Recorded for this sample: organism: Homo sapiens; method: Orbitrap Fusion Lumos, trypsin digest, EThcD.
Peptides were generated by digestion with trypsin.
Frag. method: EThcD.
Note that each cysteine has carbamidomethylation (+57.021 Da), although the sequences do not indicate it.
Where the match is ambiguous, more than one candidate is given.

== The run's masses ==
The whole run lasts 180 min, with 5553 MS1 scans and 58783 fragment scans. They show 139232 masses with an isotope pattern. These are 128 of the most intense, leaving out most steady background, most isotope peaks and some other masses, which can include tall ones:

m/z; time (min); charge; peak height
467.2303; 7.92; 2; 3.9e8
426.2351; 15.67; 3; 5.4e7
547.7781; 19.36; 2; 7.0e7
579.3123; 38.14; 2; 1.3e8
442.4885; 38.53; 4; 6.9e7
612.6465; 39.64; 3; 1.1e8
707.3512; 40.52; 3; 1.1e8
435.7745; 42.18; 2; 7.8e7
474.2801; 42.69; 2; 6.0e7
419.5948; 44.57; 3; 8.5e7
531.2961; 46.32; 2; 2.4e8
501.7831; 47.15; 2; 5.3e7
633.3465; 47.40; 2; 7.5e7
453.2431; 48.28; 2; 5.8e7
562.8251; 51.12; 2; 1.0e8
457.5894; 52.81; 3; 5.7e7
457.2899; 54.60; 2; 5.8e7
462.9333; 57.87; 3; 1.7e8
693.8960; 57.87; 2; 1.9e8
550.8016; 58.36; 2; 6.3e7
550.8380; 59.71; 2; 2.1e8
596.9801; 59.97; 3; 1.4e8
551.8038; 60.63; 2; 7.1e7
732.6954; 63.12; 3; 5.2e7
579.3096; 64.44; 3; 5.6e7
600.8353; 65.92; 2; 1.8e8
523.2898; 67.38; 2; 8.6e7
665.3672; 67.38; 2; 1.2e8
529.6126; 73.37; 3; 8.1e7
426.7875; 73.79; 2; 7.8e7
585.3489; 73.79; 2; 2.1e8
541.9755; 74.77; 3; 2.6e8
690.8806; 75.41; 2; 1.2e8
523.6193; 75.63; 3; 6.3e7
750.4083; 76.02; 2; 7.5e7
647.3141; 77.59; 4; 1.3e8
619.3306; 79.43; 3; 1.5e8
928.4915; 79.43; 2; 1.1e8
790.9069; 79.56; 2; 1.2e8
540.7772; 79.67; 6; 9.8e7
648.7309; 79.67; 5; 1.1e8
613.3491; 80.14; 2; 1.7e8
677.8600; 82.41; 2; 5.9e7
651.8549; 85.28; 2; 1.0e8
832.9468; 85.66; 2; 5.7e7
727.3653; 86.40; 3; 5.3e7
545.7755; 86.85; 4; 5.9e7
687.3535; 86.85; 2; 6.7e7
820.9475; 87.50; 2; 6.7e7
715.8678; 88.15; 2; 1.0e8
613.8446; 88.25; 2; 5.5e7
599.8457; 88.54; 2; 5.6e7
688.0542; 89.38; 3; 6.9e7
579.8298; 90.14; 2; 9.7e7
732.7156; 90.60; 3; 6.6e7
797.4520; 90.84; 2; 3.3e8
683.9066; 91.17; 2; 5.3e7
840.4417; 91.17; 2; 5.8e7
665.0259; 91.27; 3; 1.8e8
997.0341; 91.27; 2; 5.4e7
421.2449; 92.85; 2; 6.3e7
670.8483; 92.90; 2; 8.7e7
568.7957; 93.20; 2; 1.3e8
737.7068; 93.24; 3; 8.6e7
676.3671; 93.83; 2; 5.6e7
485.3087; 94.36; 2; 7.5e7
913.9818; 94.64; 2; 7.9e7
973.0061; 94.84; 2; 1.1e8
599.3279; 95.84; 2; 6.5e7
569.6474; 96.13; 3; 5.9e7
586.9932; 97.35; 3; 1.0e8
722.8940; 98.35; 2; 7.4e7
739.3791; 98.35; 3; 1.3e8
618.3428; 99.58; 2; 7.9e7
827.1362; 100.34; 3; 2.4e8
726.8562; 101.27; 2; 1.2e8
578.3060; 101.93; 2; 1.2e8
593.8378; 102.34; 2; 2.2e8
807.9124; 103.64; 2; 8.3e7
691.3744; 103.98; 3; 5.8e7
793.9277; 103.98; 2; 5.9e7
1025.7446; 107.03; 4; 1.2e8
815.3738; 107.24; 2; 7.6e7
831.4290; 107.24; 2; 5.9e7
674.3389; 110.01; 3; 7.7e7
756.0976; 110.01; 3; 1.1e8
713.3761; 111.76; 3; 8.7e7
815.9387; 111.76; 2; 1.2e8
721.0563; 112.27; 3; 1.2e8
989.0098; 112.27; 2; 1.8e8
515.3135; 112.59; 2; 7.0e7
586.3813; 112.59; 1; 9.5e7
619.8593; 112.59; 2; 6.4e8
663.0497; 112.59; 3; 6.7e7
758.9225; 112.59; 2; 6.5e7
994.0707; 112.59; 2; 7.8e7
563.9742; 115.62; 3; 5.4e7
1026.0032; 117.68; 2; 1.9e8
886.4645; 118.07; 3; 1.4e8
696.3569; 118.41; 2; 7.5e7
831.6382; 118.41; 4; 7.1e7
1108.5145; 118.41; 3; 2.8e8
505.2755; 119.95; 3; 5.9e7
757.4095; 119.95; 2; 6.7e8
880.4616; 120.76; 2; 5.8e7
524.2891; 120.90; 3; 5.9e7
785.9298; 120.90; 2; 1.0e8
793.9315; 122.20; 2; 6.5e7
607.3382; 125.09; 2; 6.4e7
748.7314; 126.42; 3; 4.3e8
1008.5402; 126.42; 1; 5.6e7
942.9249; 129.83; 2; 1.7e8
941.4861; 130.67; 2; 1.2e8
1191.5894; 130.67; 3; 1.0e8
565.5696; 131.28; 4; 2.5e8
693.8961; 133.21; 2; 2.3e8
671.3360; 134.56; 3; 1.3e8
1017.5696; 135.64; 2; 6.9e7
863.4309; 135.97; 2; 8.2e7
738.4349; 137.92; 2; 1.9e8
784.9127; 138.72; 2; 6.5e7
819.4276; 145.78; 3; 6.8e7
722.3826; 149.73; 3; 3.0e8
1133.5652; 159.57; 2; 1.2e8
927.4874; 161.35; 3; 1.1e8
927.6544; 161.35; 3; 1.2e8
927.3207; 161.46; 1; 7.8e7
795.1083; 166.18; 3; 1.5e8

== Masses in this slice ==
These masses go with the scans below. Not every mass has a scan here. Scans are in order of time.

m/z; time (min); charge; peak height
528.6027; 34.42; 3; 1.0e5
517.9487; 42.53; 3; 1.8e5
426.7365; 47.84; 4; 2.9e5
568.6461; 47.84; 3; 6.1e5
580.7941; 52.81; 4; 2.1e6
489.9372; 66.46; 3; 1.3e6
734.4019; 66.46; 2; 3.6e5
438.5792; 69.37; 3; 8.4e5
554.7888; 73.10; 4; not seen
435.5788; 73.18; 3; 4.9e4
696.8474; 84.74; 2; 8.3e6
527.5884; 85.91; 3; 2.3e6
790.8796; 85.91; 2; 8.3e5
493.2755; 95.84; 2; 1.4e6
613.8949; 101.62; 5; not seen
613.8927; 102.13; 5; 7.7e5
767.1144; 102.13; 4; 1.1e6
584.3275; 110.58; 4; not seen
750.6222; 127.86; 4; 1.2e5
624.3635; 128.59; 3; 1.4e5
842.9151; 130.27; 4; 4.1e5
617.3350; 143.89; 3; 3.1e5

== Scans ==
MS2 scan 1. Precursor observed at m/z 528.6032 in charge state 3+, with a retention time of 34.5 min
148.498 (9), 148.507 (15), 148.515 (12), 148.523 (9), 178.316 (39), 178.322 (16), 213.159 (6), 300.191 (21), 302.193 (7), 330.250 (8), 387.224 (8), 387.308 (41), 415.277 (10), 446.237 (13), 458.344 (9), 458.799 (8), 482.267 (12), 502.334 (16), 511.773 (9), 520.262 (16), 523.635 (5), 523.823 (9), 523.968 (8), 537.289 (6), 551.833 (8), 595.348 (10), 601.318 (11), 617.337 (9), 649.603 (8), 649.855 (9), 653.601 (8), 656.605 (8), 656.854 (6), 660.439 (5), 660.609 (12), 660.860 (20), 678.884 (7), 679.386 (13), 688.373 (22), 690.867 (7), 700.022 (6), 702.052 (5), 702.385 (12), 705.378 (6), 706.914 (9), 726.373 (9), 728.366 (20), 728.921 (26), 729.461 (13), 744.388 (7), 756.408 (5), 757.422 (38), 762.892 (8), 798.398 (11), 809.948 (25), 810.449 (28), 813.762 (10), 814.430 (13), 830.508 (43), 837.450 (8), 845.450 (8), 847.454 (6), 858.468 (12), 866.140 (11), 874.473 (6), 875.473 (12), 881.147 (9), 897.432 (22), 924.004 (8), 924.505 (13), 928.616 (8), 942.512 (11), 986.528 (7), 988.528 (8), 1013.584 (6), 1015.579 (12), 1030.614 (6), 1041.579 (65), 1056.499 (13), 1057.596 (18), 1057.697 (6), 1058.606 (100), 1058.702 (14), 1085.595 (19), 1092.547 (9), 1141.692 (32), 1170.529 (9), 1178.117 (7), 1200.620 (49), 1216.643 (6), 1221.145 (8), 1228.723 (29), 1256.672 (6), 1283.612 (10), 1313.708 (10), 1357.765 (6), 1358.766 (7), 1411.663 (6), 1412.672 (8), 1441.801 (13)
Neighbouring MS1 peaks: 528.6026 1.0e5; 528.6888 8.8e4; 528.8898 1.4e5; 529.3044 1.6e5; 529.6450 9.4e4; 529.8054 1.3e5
Suggested sequence: RAGLDASEGVHWASK (80%); none of these (20%)
Ions assigned: 897.43 -> z8, 1170.53 -> z11, 1283.61 -> z12, 1411.66 -> z14, 302.19 -> c3, 415.28 -> c4, 688.37 -> c7, 1412.67 -> z14+H

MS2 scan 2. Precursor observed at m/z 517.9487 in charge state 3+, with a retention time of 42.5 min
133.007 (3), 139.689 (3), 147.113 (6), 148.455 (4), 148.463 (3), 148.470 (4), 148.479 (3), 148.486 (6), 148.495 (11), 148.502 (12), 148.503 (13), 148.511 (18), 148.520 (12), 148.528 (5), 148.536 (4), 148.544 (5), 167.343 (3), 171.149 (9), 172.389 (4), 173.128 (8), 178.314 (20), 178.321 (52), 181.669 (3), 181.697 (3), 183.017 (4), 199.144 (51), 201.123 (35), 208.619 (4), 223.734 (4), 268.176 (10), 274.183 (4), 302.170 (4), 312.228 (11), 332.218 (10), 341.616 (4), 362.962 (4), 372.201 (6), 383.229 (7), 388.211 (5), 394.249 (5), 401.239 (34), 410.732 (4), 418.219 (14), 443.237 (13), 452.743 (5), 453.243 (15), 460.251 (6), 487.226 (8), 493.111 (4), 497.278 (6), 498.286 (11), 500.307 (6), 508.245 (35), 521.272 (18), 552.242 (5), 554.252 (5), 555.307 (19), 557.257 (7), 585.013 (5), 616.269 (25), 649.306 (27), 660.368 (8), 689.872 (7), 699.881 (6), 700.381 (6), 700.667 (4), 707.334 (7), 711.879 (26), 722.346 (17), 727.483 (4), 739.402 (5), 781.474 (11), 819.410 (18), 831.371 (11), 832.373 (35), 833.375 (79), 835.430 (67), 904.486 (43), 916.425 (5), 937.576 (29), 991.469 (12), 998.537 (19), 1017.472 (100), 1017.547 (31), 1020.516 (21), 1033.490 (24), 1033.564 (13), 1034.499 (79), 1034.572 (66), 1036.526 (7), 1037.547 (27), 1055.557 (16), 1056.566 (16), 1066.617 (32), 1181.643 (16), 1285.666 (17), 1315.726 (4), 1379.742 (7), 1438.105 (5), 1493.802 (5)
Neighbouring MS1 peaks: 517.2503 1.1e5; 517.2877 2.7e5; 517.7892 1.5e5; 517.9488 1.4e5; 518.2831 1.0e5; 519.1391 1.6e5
Suggested sequence: HIMVGIIREDSPGK (99%)
Ions assigned: 147.11 -> y1, 372.20 -> z4, 487.23 -> z5, 616.27 -> z6, 998.54 -> z9, 1055.56 -> z10, 1285.67 -> z12, 699.88 -> z13(2+), 268.18 -> c2, 498.29 -> c4, 555.31 -> c5, 781.47 -> c7, 937.58 -> c8, 1066.62 -> c9, 1181.64 -> c10, 711.88 -> c13(2+), 1056.57 -> z10+H, 497.28 -> c4-H, 700.38 -> z13(2+) isotope

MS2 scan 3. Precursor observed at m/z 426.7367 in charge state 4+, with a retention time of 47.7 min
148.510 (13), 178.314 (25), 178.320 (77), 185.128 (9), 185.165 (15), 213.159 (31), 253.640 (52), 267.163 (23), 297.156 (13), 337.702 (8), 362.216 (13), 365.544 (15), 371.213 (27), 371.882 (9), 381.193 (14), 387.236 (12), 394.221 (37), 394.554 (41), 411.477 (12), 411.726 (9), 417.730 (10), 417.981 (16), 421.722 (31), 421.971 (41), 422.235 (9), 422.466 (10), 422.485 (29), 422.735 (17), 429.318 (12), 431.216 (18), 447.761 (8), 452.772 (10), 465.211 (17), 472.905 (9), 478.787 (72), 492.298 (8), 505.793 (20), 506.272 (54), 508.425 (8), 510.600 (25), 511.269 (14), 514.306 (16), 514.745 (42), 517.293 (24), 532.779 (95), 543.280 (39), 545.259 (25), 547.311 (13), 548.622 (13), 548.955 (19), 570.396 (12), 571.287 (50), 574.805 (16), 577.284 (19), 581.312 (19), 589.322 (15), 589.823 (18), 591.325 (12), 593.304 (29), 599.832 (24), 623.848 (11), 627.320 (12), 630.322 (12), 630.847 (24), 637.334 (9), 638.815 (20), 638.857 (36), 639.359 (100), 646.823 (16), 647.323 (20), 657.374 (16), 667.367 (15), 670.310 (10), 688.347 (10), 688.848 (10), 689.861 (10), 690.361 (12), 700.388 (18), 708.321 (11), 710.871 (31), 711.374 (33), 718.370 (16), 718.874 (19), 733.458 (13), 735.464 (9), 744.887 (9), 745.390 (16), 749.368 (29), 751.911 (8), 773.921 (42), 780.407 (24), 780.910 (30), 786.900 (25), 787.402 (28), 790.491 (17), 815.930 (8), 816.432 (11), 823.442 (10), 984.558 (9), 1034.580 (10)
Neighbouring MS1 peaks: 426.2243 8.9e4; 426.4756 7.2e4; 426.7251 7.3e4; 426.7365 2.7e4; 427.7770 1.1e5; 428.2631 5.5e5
Suggested sequence: KAIVHLYNATSPSFR (99%)
Ions assigned: 506.27 -> y4, 253.64 -> y4(2+), 593.30 -> y5, 297.16 -> y5(2+), 646.82 -> y11(2+), 577.28 -> z5, 749.37 -> z7, 638.82 -> z11(2+), 688.35 -> z12(2+), 744.89 -> z13(2+), 780.41 -> z14(2+), 505.79 -> b9(2+), 371.21 -> b10(3+), 599.83 -> b11(2+), 429.32 -> c4, 478.79 -> c8(2+), 514.31 -> c9(2+), 700.39 -> c13(2+), 773.92 -> c14(2+), 431.22 -> y8-H2O(2+), 547.31 -> b10-H2O(2+), 639.36 -> b12-H2O(2+), 422.24 -> parent-H2O(4+), 647.32 -> y11(2+) isotope, 688.85 -> z12(2+) isotope, 780.91 -> z14(2+) isotope

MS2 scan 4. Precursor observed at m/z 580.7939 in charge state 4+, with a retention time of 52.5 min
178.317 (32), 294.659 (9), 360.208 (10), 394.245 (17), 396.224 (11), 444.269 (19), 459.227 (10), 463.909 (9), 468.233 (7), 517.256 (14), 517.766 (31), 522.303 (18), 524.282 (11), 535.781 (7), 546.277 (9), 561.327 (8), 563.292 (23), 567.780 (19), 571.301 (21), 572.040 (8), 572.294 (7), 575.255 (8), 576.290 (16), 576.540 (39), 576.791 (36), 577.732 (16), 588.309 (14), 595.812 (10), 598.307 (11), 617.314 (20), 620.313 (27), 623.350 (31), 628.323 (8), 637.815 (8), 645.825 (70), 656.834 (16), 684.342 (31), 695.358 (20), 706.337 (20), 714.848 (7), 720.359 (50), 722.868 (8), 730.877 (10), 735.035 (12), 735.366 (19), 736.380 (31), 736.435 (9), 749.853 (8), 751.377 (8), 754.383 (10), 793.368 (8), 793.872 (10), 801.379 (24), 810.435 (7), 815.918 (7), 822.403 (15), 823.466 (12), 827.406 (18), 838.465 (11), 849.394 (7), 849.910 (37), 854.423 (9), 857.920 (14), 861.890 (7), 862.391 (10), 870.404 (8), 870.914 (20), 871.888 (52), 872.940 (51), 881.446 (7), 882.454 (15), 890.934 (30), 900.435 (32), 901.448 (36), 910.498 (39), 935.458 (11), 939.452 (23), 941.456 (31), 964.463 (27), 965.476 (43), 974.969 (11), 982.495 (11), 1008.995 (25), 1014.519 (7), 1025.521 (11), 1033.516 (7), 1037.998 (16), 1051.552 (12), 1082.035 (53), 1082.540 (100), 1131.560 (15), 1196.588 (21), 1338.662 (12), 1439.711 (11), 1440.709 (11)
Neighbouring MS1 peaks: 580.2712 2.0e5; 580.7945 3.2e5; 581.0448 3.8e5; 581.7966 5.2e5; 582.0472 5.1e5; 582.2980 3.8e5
Suggested sequence: TKFQTLSSDGNAATDVSHATIR (99%)
Ions assigned: 535.78 -> y10(2+), 571.30 -> y11(2+), 628.32 -> y12(2+), 656.83 -> y13(2+), 801.38 -> y16(2+), 857.92 -> y17(2+), 444.27 -> z4, 882.45 -> z8, 563.29 -> z11(2+), 620.31 -> z12(2+), 706.34 -> z14(2+), 749.85 -> z15(2+), 793.37 -> z16(2+), 849.91 -> z17(2+), 900.44 -> z18(2+), 964.46 -> z19(2+), 1038.00 -> z20(2+), 735.04 -> z21(3+), 360.21 -> b6(2+), 394.25 -> c3, 522.30 -> c4, 623.35 -> c5, 736.44 -> c6, 823.47 -> c7, 910.50 -> c8, 1025.52 -> c9, 1082.54 -> c10, 1196.59 -> c11, 1338.66 -> c13, 1439.71 -> c14, 720.36 -> c14(2+), 827.41 -> c16(2+), 939.45 -> c18(2+), 974.97 -> c19(2+), 1082.04 -> c21(2+), 881.45 -> y8-NH3, 982.50 -> y9-NH3, 588.31 -> b5-H2O, 294.66 -> b5-H2O(2+), 576.29 -> parent-H2O(4+), 576.54 -> parent-NH3(4+), 576.79 -> parent-NH3(4+) isotope, 735.37 -> z21(3+) isotope, 793.87 -> z16(2+) isotope, 1440.71 -> c14 isotope

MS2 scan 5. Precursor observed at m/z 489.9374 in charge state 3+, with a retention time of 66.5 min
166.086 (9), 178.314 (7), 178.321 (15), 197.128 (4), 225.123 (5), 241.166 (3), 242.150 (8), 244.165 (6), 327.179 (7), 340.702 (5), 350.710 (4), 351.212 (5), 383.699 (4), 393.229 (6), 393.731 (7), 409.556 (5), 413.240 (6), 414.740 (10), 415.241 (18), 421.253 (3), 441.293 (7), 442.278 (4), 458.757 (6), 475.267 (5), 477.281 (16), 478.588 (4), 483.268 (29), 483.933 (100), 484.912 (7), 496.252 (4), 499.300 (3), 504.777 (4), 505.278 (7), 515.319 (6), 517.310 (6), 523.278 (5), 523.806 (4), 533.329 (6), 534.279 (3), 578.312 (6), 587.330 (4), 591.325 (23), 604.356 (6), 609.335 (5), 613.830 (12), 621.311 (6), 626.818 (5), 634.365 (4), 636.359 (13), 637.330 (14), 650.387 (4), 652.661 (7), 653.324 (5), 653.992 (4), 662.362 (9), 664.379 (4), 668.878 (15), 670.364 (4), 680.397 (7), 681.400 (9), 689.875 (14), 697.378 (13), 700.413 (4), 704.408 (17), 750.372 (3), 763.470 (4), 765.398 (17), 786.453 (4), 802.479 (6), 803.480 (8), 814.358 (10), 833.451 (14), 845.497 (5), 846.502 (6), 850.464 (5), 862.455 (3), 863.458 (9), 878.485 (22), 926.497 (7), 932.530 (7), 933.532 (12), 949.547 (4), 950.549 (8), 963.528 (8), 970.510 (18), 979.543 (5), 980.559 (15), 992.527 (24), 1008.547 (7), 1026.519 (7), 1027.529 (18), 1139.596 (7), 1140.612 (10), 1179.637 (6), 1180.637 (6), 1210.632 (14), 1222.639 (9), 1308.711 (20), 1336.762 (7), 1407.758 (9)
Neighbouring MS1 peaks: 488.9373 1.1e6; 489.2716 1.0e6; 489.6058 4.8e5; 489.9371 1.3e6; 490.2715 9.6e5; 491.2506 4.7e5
Suggested sequence: QIAFNLEHGITPK (99%)
Ions assigned: 244.17 -> y2, 515.32 -> y5, 1008.55 -> y9, 504.78 -> y9(2+), 578.31 -> y10(2+), 613.83 -> y11(2+), 409.56 -> y11(3+), 442.28 -> z4, 499.30 -> z5, 636.36 -> z6, 765.40 -> z7, 878.49 -> z8, 992.53 -> z9, 1139.60 -> z10, 1210.63 -> z11, 662.36 -> z12(2+), 242.15 -> b2, 477.28 -> c4, 591.33 -> c5, 704.41 -> c6, 833.45 -> c7, 970.51 -> c8, 1027.53 -> c9, 1140.61 -> c10, 634.37 -> y6-H2O, 225.12 -> b2-NH3, 1026.52 -> c9-H, 483.93 -> parent-H2O(3+)

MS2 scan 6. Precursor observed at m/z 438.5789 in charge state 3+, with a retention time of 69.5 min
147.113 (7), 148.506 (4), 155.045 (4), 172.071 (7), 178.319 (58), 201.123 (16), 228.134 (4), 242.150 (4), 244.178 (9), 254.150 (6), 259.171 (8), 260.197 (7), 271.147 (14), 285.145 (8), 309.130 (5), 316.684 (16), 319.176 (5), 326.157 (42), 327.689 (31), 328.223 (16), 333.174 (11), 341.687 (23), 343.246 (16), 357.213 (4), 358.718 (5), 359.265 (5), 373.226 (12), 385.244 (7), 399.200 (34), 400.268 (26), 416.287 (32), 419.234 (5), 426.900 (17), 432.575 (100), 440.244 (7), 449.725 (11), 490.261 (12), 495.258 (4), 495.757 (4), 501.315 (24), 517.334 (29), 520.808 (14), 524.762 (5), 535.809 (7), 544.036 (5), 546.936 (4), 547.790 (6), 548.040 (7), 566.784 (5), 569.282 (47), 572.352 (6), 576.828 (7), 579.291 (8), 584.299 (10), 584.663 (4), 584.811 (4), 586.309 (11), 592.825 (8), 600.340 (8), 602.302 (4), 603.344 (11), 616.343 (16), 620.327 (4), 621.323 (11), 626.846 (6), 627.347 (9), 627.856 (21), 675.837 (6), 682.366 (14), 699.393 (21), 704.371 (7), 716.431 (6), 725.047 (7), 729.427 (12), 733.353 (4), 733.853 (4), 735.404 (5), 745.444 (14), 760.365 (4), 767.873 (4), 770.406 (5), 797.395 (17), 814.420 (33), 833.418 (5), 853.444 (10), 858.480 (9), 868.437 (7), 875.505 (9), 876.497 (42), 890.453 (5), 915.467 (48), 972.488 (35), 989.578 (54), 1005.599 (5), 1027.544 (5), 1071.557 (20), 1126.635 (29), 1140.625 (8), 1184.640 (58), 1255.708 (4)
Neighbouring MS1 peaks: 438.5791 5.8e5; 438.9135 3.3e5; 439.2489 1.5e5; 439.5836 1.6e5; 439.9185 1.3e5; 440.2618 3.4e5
Suggested sequence: NGHLFIDTGVLK (50%); NGHLFIDTGVIK (50%)
Ions assigned for the first candidate: 147.11 -> y1, 260.20 -> y2, 359.27 -> y3, 416.29 -> y4, 517.33 -> y5, 259.17 -> y5(2+), 316.68 -> y6(2+), 745.44 -> y7, 373.23 -> y7(2+), 1005.60 -> y9, 600.34 -> y11(2+), 244.18 -> z2, 343.25 -> z3, 400.27 -> z4, 501.32 -> z5, 616.34 -> z6, 729.43 -> z7, 876.50 -> z8, 989.58 -> z9, 1126.64 -> z10, 172.07 -> b2, 309.13 -> b3, 569.28 -> b5, 285.15 -> b5(2+), 682.37 -> b6, 341.69 -> b6(2+), 797.40 -> b7, 399.20 -> b7(2+), 449.73 -> b8(2+), 326.16 -> c3, 586.31 -> c5, 699.39 -> c6, 814.42 -> c7, 915.47 -> c8, 972.49 -> c9, 1071.56 -> c10, 1184.64 -> c11, 592.83 -> c11(2+), 155.05 -> b2-NH3, 333.17 -> b6-NH3(2+), 432.58 -> parent-H2O(3+)

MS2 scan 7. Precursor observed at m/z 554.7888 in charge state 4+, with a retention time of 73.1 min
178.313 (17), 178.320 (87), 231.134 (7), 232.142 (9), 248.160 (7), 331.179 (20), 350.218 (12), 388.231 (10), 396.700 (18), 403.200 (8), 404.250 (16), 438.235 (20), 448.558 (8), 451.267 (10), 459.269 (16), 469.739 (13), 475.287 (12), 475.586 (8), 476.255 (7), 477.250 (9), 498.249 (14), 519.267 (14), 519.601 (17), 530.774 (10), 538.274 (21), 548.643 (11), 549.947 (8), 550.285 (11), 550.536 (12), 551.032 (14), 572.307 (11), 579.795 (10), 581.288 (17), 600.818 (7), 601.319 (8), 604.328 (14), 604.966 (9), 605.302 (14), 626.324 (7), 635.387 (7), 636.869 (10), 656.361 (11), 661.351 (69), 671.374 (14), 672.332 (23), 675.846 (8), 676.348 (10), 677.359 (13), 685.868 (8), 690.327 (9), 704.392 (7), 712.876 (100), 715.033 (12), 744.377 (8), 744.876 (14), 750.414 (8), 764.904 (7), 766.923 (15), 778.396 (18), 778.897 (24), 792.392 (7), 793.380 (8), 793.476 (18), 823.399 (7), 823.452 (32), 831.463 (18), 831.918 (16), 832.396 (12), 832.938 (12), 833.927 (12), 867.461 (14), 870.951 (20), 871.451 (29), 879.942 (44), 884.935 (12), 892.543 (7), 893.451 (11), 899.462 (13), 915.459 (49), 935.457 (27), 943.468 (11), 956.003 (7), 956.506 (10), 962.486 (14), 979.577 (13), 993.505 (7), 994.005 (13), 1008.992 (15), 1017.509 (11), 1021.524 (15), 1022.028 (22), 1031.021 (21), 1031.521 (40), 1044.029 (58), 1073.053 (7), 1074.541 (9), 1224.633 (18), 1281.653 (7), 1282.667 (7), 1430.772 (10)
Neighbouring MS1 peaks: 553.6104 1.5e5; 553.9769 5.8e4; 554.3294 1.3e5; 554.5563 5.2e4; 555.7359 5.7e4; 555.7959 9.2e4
Suggested sequence: GTMIGRPHLYGLGAMGEAGVTK (99%)
Ions assigned: 248.16 -> y2, 404.25 -> y4, 475.29 -> y5, 604.33 -> y6, 661.35 -> y7, 331.18 -> y7(2+), 792.39 -> y8, 396.70 -> y8(2+), 232.14 -> z2, 388.23 -> z4, 459.27 -> z5, 1017.51 -> z11, 1074.54 -> z12, 675.85 -> z14(2+), 744.38 -> z15(2+), 870.95 -> z17(2+), 899.46 -> z18(2+), 956.00 -> z19(2+), 1021.52 -> z20(2+), 715.03 -> z21(3+), 403.20 -> b4, 677.36 -> b13(2+), 712.88 -> b14(2+), 475.59 -> b14(3+), 778.40 -> b15(2+), 519.27 -> b15(3+), 538.27 -> b16(3+), 581.29 -> b17(3+), 604.97 -> b18(3+), 935.46 -> b19(2+), 477.25 -> c5, 867.46 -> c8, 572.31 -> c10(2+), 600.82 -> c11(2+), 685.87 -> c13(2+), 879.94 -> c17(2+), 915.46 -> c18(2+), 993.51 -> c20(2+), 1044.03 -> c21(2+), 231.13 -> y2-NH3, 550.29 -> parent-H2O(4+), 550.54 -> parent-NH3(4+), 519.60 -> b15(3+) isotope, 601.32 -> c11(2+) isotope, 605.30 -> b18(3+) isotope, 676.35 -> z14(2+) isotope, 744.88 -> z15(2+) isotope, 778.90 -> b15(2+) isotope, 871.45 -> z17(2+) isotope, 956.51 -> z19(2+) isotope, 994.01 -> c20(2+) isotope, 1022.03 -> z20(2+) isotope

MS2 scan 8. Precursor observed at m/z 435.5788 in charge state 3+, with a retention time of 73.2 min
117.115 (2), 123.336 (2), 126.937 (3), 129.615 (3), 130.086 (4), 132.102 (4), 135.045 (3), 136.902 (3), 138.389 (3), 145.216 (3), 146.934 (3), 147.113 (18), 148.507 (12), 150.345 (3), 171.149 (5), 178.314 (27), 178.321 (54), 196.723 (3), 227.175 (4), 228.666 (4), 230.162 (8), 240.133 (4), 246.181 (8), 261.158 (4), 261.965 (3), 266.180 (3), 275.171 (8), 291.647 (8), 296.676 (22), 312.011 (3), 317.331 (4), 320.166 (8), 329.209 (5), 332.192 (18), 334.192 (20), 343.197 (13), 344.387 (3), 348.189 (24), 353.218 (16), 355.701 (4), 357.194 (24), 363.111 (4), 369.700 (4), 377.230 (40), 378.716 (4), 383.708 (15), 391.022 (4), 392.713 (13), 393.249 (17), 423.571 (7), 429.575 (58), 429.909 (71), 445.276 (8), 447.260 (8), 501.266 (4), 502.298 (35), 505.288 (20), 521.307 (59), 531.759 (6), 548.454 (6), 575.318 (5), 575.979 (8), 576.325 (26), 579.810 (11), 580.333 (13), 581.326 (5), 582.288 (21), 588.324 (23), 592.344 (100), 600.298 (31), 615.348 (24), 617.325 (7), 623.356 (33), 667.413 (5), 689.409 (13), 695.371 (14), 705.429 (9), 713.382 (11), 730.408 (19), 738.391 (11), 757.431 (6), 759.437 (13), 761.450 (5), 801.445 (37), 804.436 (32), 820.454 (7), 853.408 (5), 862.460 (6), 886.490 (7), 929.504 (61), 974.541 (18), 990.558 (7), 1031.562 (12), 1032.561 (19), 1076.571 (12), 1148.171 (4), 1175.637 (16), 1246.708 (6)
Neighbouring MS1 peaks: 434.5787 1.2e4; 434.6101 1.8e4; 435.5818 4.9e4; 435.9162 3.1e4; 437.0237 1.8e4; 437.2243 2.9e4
Suggested sequence: EKGLGDIAQFVK (99%)
Ions assigned: 147.11 -> y1, 246.18 -> y2, 393.25 -> y3, 521.31 -> y4, 261.16 -> y4(2+), 592.34 -> y5, 296.68 -> y5(2+), 705.43 -> y6, 353.22 -> y6(2+), 820.45 -> y7, 990.56 -> y9, 230.16 -> z2, 377.23 -> z3, 505.29 -> z4, 576.33 -> z5, 689.41 -> z6, 804.44 -> z7, 974.54 -> z9, 1031.56 -> z10, 580.33 -> z11(2+), 600.30 -> b6, 713.38 -> b7, 357.19 -> b7(2+), 392.71 -> b8(2+), 579.81 -> b11(2+), 275.17 -> c2, 332.19 -> c3, 445.28 -> c4, 502.30 -> c5, 617.33 -> c6, 730.41 -> c7, 801.45 -> c8, 929.50 -> c9, 1076.57 -> c10, 1175.64 -> c11, 588.32 -> c11(2+), 130.09 -> y1-NH3, 575.32 -> y5-NH3, 862.46 -> z8+H, 240.13 -> b2-H2O, 582.29 -> b6-H2O, 291.65 -> b6-H2O(2+), 695.37 -> b7-H2O, 348.19 -> b7-H2O(2+), 383.71 -> b8-H2O(2+), 429.58 -> parent-H2O(3+), 429.91 -> parent-H2O(3+) isotope

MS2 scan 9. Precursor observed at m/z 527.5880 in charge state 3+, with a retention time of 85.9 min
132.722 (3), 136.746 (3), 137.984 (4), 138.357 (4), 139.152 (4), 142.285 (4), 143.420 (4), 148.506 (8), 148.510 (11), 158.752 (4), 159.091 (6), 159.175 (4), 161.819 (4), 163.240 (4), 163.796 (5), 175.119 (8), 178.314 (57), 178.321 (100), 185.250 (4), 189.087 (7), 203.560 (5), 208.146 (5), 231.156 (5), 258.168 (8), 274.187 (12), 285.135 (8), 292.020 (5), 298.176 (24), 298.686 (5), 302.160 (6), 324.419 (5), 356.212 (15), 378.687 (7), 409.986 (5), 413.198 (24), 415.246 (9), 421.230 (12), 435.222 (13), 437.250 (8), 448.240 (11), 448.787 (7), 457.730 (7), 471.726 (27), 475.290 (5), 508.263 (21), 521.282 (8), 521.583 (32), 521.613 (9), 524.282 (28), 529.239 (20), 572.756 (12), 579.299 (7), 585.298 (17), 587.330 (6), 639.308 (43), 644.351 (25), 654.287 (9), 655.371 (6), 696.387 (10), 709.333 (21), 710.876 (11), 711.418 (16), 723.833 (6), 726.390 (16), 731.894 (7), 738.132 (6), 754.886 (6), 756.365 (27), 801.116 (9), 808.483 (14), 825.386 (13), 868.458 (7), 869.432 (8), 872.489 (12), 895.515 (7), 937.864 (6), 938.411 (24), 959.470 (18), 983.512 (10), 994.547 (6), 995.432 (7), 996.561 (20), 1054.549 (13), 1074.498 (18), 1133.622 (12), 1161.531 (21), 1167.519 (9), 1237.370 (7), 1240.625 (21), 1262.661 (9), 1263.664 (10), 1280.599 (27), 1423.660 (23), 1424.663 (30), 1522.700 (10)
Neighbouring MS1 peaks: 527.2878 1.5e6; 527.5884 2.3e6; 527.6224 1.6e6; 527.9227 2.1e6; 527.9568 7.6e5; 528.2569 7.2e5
Suggested sequence: FHITAGEWDSYVR (99%)
Ions assigned: 175.12 -> y1, 274.19 -> y2, 437.25 -> y3, 524.28 -> y4, 639.31 -> y5, 825.39 -> y6, 413.20 -> y6(2+), 258.17 -> z2, 421.23 -> z3, 508.26 -> z4, 938.41 -> z7, 995.43 -> z8, 1167.52 -> z10, 1280.60 -> z11, 709.33 -> z12(2+), 285.14 -> b2, 756.37 -> b7, 378.69 -> b7(2+), 471.73 -> b8(2+), 529.24 -> b9(2+), 572.76 -> b10(2+), 654.29 -> b11(2+), 302.16 -> c2, 415.25 -> c3, 587.33 -> c5, 644.35 -> c6, 959.47 -> c8, 1074.50 -> c9, 1161.53 -> c10, 1423.66 -> c12, 521.58 -> parent-H2O(3+), 159.09 -> imm(W), 1424.66 -> c12 isotope

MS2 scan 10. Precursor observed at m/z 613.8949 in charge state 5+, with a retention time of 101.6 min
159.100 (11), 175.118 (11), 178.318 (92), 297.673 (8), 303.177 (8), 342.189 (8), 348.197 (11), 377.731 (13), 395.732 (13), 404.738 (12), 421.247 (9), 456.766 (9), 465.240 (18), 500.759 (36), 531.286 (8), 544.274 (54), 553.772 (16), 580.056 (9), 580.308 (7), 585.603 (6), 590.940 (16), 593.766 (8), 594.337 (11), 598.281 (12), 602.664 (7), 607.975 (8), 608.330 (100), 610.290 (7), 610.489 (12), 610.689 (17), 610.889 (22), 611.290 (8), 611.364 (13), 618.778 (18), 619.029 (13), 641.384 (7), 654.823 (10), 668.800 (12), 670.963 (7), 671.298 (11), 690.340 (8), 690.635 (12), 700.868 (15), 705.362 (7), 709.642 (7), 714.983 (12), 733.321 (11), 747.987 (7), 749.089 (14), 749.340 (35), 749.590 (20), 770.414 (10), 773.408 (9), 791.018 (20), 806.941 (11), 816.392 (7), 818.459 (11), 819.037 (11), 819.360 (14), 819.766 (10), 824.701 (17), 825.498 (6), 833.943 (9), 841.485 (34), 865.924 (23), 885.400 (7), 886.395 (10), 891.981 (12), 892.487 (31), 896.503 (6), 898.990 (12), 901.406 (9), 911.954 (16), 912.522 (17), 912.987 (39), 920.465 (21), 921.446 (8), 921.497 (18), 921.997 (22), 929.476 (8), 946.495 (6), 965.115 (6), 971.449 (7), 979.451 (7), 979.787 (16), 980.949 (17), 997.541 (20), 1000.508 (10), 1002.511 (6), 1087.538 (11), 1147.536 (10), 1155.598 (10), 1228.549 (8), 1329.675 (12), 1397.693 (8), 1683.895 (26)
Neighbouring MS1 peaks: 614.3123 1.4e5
Suggested sequence: HLPFVTIDGEDARDFDDAVYCEAKPGK (95%)
Ions assigned: 590.94 -> y15(3+), 714.98 -> y19(3+), 791.02 -> y21(3+), 824.70 -> y22(3+), 553.77 -> z10(2+), 611.29 -> z11(2+), 668.80 -> z12(2+), 585.60 -> z15(3+), 690.64 -> z18(3+), 709.64 -> z19(3+), 747.99 -> z20(3+), 1228.55 -> z22(2+), 819.36 -> z22(3+), 901.41 -> z24(3+), 971.45 -> z26(3+), 594.34 -> b5, 297.67 -> b5(2+), 404.74 -> b7(2+), 610.29 -> b16(3+), 611.36 -> c5, 825.50 -> c7, 997.54 -> c9, 865.92 -> c15(2+), 980.95 -> c17(2+), 1147.54 -> c20(2+), 885.40 -> c23(3+), 979.45 -> c26(3+), 395.73 -> b7-H2O(2+), 610.49 -> parent-NH3(5+), 610.69 -> parent-NH3(5+) isotope, 610.89 -> parent-NH3(5+) 2nd isotope, 979.79 -> c26(3+) isotope

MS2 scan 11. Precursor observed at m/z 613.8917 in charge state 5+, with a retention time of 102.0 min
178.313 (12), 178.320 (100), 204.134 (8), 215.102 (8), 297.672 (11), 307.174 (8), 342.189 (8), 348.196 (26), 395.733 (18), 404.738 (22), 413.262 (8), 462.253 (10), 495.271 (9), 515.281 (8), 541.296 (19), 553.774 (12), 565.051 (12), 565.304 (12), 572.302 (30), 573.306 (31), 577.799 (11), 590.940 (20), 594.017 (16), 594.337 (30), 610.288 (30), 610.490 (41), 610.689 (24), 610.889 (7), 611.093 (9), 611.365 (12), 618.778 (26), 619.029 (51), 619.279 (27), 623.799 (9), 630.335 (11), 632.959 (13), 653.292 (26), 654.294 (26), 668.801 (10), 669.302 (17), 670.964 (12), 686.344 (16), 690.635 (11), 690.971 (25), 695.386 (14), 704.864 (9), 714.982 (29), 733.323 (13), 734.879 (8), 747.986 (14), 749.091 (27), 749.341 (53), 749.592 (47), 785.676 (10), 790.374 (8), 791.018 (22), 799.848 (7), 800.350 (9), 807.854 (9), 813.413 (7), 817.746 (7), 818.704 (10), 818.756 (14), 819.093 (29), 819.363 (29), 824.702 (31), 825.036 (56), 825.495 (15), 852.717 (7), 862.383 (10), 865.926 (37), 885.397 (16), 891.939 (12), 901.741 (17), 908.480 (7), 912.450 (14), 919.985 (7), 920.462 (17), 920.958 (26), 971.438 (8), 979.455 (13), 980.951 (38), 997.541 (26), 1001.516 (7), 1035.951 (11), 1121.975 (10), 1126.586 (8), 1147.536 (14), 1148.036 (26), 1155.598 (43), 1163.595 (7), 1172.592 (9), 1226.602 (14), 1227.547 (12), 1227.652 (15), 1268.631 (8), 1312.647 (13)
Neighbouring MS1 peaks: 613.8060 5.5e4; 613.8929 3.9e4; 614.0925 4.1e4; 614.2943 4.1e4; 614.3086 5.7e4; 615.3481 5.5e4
The same precursor as scan 10 and at about the same time. Recurring here: that scan's y19(3+), y21(3+), y22(3+), z10(2+), z12(2+), z18(3+), z20(3+) and z22(3+).
Suggested sequence: HLPFVTIDGEDARDFDDAVYCEAKPGK (99%)
Ions assigned: 204.13 -> y2, 807.85 -> y14(2+), 590.94 -> y15(3+), 714.98 -> y19(3+), 791.02 -> y21(3+), 824.70 -> y22(3+), 413.26 -> z4, 307.17 -> z6(2+), 553.77 -> z10(2+), 668.80 -> z12(2+), 799.85 -> z14(2+), 690.64 -> z18(3+), 747.99 -> z20(3+), 785.68 -> z21(3+), 819.36 -> z22(3+), 495.27 -> b4, 594.34 -> b5, 297.67 -> b5(2+), 695.39 -> b6, 404.74 -> b7(2+), 462.25 -> b8(2+), 610.29 -> b16(3+), 611.37 -> c5, 825.50 -> c7, 997.54 -> c9, 1126.59 -> c10, 1312.65 -> c12, 734.88 -> c13(2+), 865.93 -> c15(2+), 980.95 -> c17(2+), 1147.54 -> c20(2+), 1227.55 -> c21(2+), 818.70 -> c21(3+), 885.40 -> c23(3+), 979.46 -> c26(3+), 395.73 -> b7-H2O(2+), 610.49 -> parent-NH3(5+), 610.69 -> parent-NH3(5+) isotope, 610.89 -> parent-NH3(5+) 2nd isotope, 611.09 -> parent-NH3(5+) 3rd isotope, 690.97 -> z18(3+) isotope, 800.35 -> z14(2+) isotope, 825.04 -> y22(3+) isotope, 1148.04 -> c20(2+) isotope

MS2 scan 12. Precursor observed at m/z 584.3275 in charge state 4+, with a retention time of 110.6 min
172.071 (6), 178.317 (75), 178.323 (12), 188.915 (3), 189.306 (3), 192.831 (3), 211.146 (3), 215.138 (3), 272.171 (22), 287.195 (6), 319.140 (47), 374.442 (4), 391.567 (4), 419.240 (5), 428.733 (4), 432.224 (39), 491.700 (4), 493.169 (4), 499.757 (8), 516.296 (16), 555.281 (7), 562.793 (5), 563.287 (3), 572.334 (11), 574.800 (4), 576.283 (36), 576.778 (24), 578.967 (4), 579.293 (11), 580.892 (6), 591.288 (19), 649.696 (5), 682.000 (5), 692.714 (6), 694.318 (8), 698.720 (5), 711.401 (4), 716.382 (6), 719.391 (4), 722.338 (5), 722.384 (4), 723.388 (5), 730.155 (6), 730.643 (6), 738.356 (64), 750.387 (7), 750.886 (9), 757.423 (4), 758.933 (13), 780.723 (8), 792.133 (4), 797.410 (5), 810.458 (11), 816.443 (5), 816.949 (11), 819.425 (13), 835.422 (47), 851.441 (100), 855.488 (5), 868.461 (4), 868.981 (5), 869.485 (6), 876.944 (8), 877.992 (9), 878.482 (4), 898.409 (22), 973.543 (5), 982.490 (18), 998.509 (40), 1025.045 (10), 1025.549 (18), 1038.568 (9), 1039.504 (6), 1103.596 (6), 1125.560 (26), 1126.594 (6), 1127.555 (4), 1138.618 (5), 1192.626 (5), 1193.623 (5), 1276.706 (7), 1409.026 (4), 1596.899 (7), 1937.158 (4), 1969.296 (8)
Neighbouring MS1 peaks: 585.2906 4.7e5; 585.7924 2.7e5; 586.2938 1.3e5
Suggested sequence: IEFPVTDYPIKVISDTGVGRK (50%); none of these (50%)
Ions assigned: 819.43 -> y8, 516.30 -> y10(2+), 287.20 -> z2, 716.38 -> z7, 572.33 -> z11(2+), 758.93 -> z14(2+), 816.44 -> z15(2+), 1038.57 -> z19(2+), 692.71 -> z19(3+), 982.49 -> c8, 1192.63 -> c10, 810.46 -> c14(2+), 1025.05 -> c19(2+), 215.14 -> a2, 1025.55 -> c19(2+) isotope, 1193.62 -> c10 isotope
Another precursor seems to contribute: NGFLFDGFPR/2 at m/z 585.29, with 172.07 -> b2, 272.17 -> y2, 319.14 -> b3, 419.24 -> y3, 432.22 -> b4, 579.29 -> b5, 591.29 -> y5, 694.32 -> b6, 738.36 -> y6, 851.44 -> y7, 898.41 -> b8, 998.51 -> y8

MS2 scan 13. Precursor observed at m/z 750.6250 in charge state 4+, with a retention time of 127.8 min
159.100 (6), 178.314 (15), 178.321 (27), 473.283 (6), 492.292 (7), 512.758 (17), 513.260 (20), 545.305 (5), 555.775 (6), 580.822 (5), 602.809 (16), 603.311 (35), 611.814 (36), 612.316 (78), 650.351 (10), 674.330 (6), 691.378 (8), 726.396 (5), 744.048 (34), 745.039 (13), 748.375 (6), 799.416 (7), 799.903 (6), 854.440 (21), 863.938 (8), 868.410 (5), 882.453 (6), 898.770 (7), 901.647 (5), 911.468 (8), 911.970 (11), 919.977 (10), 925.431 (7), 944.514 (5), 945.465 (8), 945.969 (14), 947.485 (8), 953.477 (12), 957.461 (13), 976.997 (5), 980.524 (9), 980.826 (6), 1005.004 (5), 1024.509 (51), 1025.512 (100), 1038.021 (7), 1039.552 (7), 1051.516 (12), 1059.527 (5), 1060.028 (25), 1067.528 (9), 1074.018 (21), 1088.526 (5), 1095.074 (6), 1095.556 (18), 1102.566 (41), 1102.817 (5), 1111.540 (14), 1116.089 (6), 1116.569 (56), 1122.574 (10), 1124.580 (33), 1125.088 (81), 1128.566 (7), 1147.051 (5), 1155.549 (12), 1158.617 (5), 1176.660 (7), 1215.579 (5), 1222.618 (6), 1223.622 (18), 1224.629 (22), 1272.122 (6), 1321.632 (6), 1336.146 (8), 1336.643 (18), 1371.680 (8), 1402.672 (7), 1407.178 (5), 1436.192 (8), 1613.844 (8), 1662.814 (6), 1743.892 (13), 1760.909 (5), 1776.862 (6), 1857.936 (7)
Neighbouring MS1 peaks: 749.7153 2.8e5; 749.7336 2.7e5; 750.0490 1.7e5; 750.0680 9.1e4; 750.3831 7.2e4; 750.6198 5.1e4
Suggested sequence: IDIGQFYAADHLGSVMNTVLEHLEAAGK (90%)
Ions assigned: 854.44 -> y8, 799.90 -> y15(2+), 953.48 -> y18(2+), 674.33 -> y19(3+), 748.38 -> z14(2+), 945.47 -> z18(2+), 1074.02 -> z21(2+), 1155.55 -> z22(2+), 1321.63 -> z25(2+), 691.38 -> c6, 1111.54 -> c10, 868.41 -> c16(2+), 925.43 -> c17(2+), 1025.51 -> c19(2+), 1336.15 -> c24(2+), 1371.68 -> c25(2+), 1407.18 -> c26(2+), 957.46 -> c27(3+), 1038.02 -> y20-NH3(2+), 945.97 -> z18(2+) isotope, 1336.64 -> c24(2+) isotope

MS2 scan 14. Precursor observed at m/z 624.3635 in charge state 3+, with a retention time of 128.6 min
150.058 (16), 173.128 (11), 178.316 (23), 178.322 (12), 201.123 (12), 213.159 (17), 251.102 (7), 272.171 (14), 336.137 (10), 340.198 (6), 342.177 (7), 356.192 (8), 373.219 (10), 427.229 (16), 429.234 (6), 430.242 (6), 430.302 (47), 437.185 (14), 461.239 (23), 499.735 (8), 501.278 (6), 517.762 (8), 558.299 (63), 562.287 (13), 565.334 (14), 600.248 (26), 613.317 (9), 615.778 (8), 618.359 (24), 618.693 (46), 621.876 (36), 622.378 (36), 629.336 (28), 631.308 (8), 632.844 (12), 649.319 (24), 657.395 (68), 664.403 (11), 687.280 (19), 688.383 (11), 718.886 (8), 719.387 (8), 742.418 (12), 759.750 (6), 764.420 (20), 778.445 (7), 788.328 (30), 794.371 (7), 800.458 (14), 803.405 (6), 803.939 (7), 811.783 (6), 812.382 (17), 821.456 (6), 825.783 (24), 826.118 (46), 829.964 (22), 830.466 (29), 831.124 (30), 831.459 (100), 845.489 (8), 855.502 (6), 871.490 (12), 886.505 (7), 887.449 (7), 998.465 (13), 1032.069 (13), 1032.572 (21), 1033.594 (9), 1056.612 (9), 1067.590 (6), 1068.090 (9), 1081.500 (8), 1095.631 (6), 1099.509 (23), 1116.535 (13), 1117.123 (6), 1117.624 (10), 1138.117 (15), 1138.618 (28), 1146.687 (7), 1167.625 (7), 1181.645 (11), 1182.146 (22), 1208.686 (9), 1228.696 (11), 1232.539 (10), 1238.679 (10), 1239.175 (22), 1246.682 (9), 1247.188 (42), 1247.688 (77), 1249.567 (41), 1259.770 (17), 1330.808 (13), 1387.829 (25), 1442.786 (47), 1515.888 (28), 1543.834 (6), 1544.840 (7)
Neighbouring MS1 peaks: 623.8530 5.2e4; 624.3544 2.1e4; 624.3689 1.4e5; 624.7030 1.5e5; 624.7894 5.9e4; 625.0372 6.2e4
Suggested sequence: IVVTSFNGVVLLAGQTPR (99%)
Ions assigned: 272.17 -> y2, 373.22 -> y3, 501.28 -> y4, 558.30 -> y5, 629.34 -> y6, 742.42 -> y7, 855.50 -> y8, 829.96 -> y16(2+), 613.32 -> z6, 1208.69 -> z12, 1442.79 -> z14, 1543.83 -> z15, 871.49 -> z17(2+), 213.16 -> b2, 430.30 -> c4, 664.40 -> c6, 778.45 -> c7, 1033.59 -> c10, 1146.69 -> c11, 1259.77 -> c12, 1330.81 -> c13, 1387.83 -> c14, 1515.89 -> c15, 356.19 -> y3-NH3, 821.46 -> y16-NH3(2+), 1544.84 -> z15+H, 618.36 -> parent-H2O(3+), 618.69 -> parent-NH3(3+), 830.47 -> y16(2+) isotope

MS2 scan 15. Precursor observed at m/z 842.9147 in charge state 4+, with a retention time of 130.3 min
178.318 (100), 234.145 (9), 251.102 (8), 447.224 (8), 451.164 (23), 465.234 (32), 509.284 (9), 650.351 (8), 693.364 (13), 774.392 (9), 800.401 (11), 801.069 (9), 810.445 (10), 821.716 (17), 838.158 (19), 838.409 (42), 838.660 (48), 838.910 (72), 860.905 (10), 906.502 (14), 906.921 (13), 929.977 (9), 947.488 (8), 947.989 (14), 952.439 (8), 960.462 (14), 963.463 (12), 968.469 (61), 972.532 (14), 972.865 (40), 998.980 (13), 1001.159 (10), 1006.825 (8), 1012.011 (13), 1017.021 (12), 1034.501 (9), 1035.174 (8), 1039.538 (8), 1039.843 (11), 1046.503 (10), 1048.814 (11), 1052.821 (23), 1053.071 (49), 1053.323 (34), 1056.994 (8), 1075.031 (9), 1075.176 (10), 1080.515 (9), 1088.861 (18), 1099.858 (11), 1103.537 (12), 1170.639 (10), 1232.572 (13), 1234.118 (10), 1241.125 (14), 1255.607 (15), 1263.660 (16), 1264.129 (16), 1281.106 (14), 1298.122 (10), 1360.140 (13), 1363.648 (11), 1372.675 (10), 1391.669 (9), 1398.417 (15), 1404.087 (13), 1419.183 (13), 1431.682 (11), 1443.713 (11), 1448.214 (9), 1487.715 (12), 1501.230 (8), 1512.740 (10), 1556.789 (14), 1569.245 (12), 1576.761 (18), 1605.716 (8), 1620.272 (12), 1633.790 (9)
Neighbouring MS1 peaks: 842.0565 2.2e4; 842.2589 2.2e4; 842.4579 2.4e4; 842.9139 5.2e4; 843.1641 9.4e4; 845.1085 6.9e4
Suggested sequence: SRFTLSTLPANDFPTVEEGPGSLTCSLEQSK (99%)
Ions assigned: 234.15 -> y2, 952.44 -> y8, 1363.65 -> y13, 860.91 -> y16(2+), 1605.72 -> z15, 906.50 -> b8, 774.39 -> b14(2+), 509.28 -> c4, 810.45 -> c7, 947.49 -> c17(2+), 1012.01 -> c18(2+), 1391.67 -> c26(2+), 1448.21 -> c27(2+), 1512.74 -> c28(2+), 1576.76 -> c29(2+), 1620.27 -> c30(2+), 929.98 -> b17-H2O(2+), 838.41 -> parent-H2O(4+), 838.66 -> parent-NH3(4+), 838.91 -> parent-NH3(4+) isotope, 947.99 -> c17(2+) isotope

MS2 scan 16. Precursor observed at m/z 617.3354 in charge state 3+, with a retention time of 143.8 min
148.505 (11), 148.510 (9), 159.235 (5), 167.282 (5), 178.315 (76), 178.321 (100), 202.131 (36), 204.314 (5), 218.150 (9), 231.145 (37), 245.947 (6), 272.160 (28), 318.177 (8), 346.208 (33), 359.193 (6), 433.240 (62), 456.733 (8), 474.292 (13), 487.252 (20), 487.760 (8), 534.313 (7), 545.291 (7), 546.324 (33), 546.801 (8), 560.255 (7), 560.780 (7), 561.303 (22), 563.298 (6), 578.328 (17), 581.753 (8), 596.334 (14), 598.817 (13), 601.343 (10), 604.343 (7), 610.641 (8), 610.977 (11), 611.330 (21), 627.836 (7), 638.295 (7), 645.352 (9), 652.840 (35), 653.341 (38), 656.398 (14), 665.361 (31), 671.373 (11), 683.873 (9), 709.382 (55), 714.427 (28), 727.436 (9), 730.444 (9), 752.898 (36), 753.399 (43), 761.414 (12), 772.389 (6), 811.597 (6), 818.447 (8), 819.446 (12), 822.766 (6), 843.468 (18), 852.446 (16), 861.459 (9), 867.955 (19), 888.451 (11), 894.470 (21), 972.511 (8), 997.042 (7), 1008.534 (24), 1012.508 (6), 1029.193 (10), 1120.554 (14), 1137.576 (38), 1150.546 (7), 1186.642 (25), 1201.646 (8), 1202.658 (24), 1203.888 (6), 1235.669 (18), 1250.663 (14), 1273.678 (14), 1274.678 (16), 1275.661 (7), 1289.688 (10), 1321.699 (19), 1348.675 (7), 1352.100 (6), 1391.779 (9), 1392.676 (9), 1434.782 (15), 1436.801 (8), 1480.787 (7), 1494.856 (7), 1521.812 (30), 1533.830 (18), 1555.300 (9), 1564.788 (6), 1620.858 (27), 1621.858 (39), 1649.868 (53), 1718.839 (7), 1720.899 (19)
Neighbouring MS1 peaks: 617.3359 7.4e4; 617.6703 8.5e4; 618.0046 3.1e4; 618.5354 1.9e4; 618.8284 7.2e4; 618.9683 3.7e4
Suggested sequence: VNSFISLTEELALSQAK (99%)
Ions assigned: 218.15 -> y2, 346.21 -> y3, 433.24 -> y4, 546.32 -> y5, 730.44 -> y7, 545.29 -> y10(2+), 1202.66 -> y11, 1289.69 -> y12, 645.35 -> y12(2+), 202.13 -> z2, 601.34 -> z6, 714.43 -> z7, 843.47 -> z8, 972.51 -> z9, 1186.64 -> z11, 1273.68 -> z12, 1533.83 -> z14, 1620.86 -> z15, 867.96 -> z16(2+), 561.30 -> b5, 761.41 -> b7, 1120.55 -> b10, 231.15 -> c2, 318.18 -> c3, 578.33 -> c5, 665.36 -> c6, 1008.53 -> c9, 1137.58 -> c10, 1250.66 -> c11, 1321.70 -> c12, 1434.78 -> c13, 1521.81 -> c14, 1649.87 -> c15, 1720.90 -> c16, 1274.68 -> z12+H, 1621.86 -> z15+H, 611.33 -> parent-H2O(3+), 272.16 -> internal-ALS

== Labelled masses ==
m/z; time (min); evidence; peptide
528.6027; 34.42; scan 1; RAGLDASEGVHWASK (uncertain)
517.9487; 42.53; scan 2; HIMVGIIREDSPGK
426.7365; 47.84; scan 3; KAIVHLYNATSPSFR
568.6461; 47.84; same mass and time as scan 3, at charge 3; KAIVHLYNATSPSFR
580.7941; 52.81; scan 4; TKFQTLSSDGNAATDVSHATIR
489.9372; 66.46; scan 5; QIAFNLEHGITPK
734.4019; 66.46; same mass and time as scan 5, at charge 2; QIAFNLEHGITPK
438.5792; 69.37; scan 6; NGHLFIDTGVLK (I or L uncertain)
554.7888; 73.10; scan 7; GTMIGRPHLYGLGAMGEAGVTK
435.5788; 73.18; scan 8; EKGLGDIAQFVK
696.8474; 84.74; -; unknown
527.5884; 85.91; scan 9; FHITAGEWDSYVR
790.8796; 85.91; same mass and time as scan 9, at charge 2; FHITAGEWDSYVR
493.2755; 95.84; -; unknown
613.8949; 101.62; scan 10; HLPFVTIDGEDARDFDDAVYCEAKPGK
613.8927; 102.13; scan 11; HLPFVTIDGEDARDFDDAVYCEAKPGK
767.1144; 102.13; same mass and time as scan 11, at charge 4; HLPFVTIDGEDARDFDDAVYCEAKPGK
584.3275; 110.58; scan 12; IEFPVTDYPIKVISDTGVGRK (uncertain)
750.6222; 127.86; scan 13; IDIGQFYAADHLGSVMNTVLEHLEAAGK
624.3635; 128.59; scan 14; IVVTSFNGVVLLAGQTPR
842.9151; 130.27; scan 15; SRFTLSTLPANDFPTVEEGPGSLTCSLEQSK
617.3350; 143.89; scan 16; VNSFISLTEELALSQAK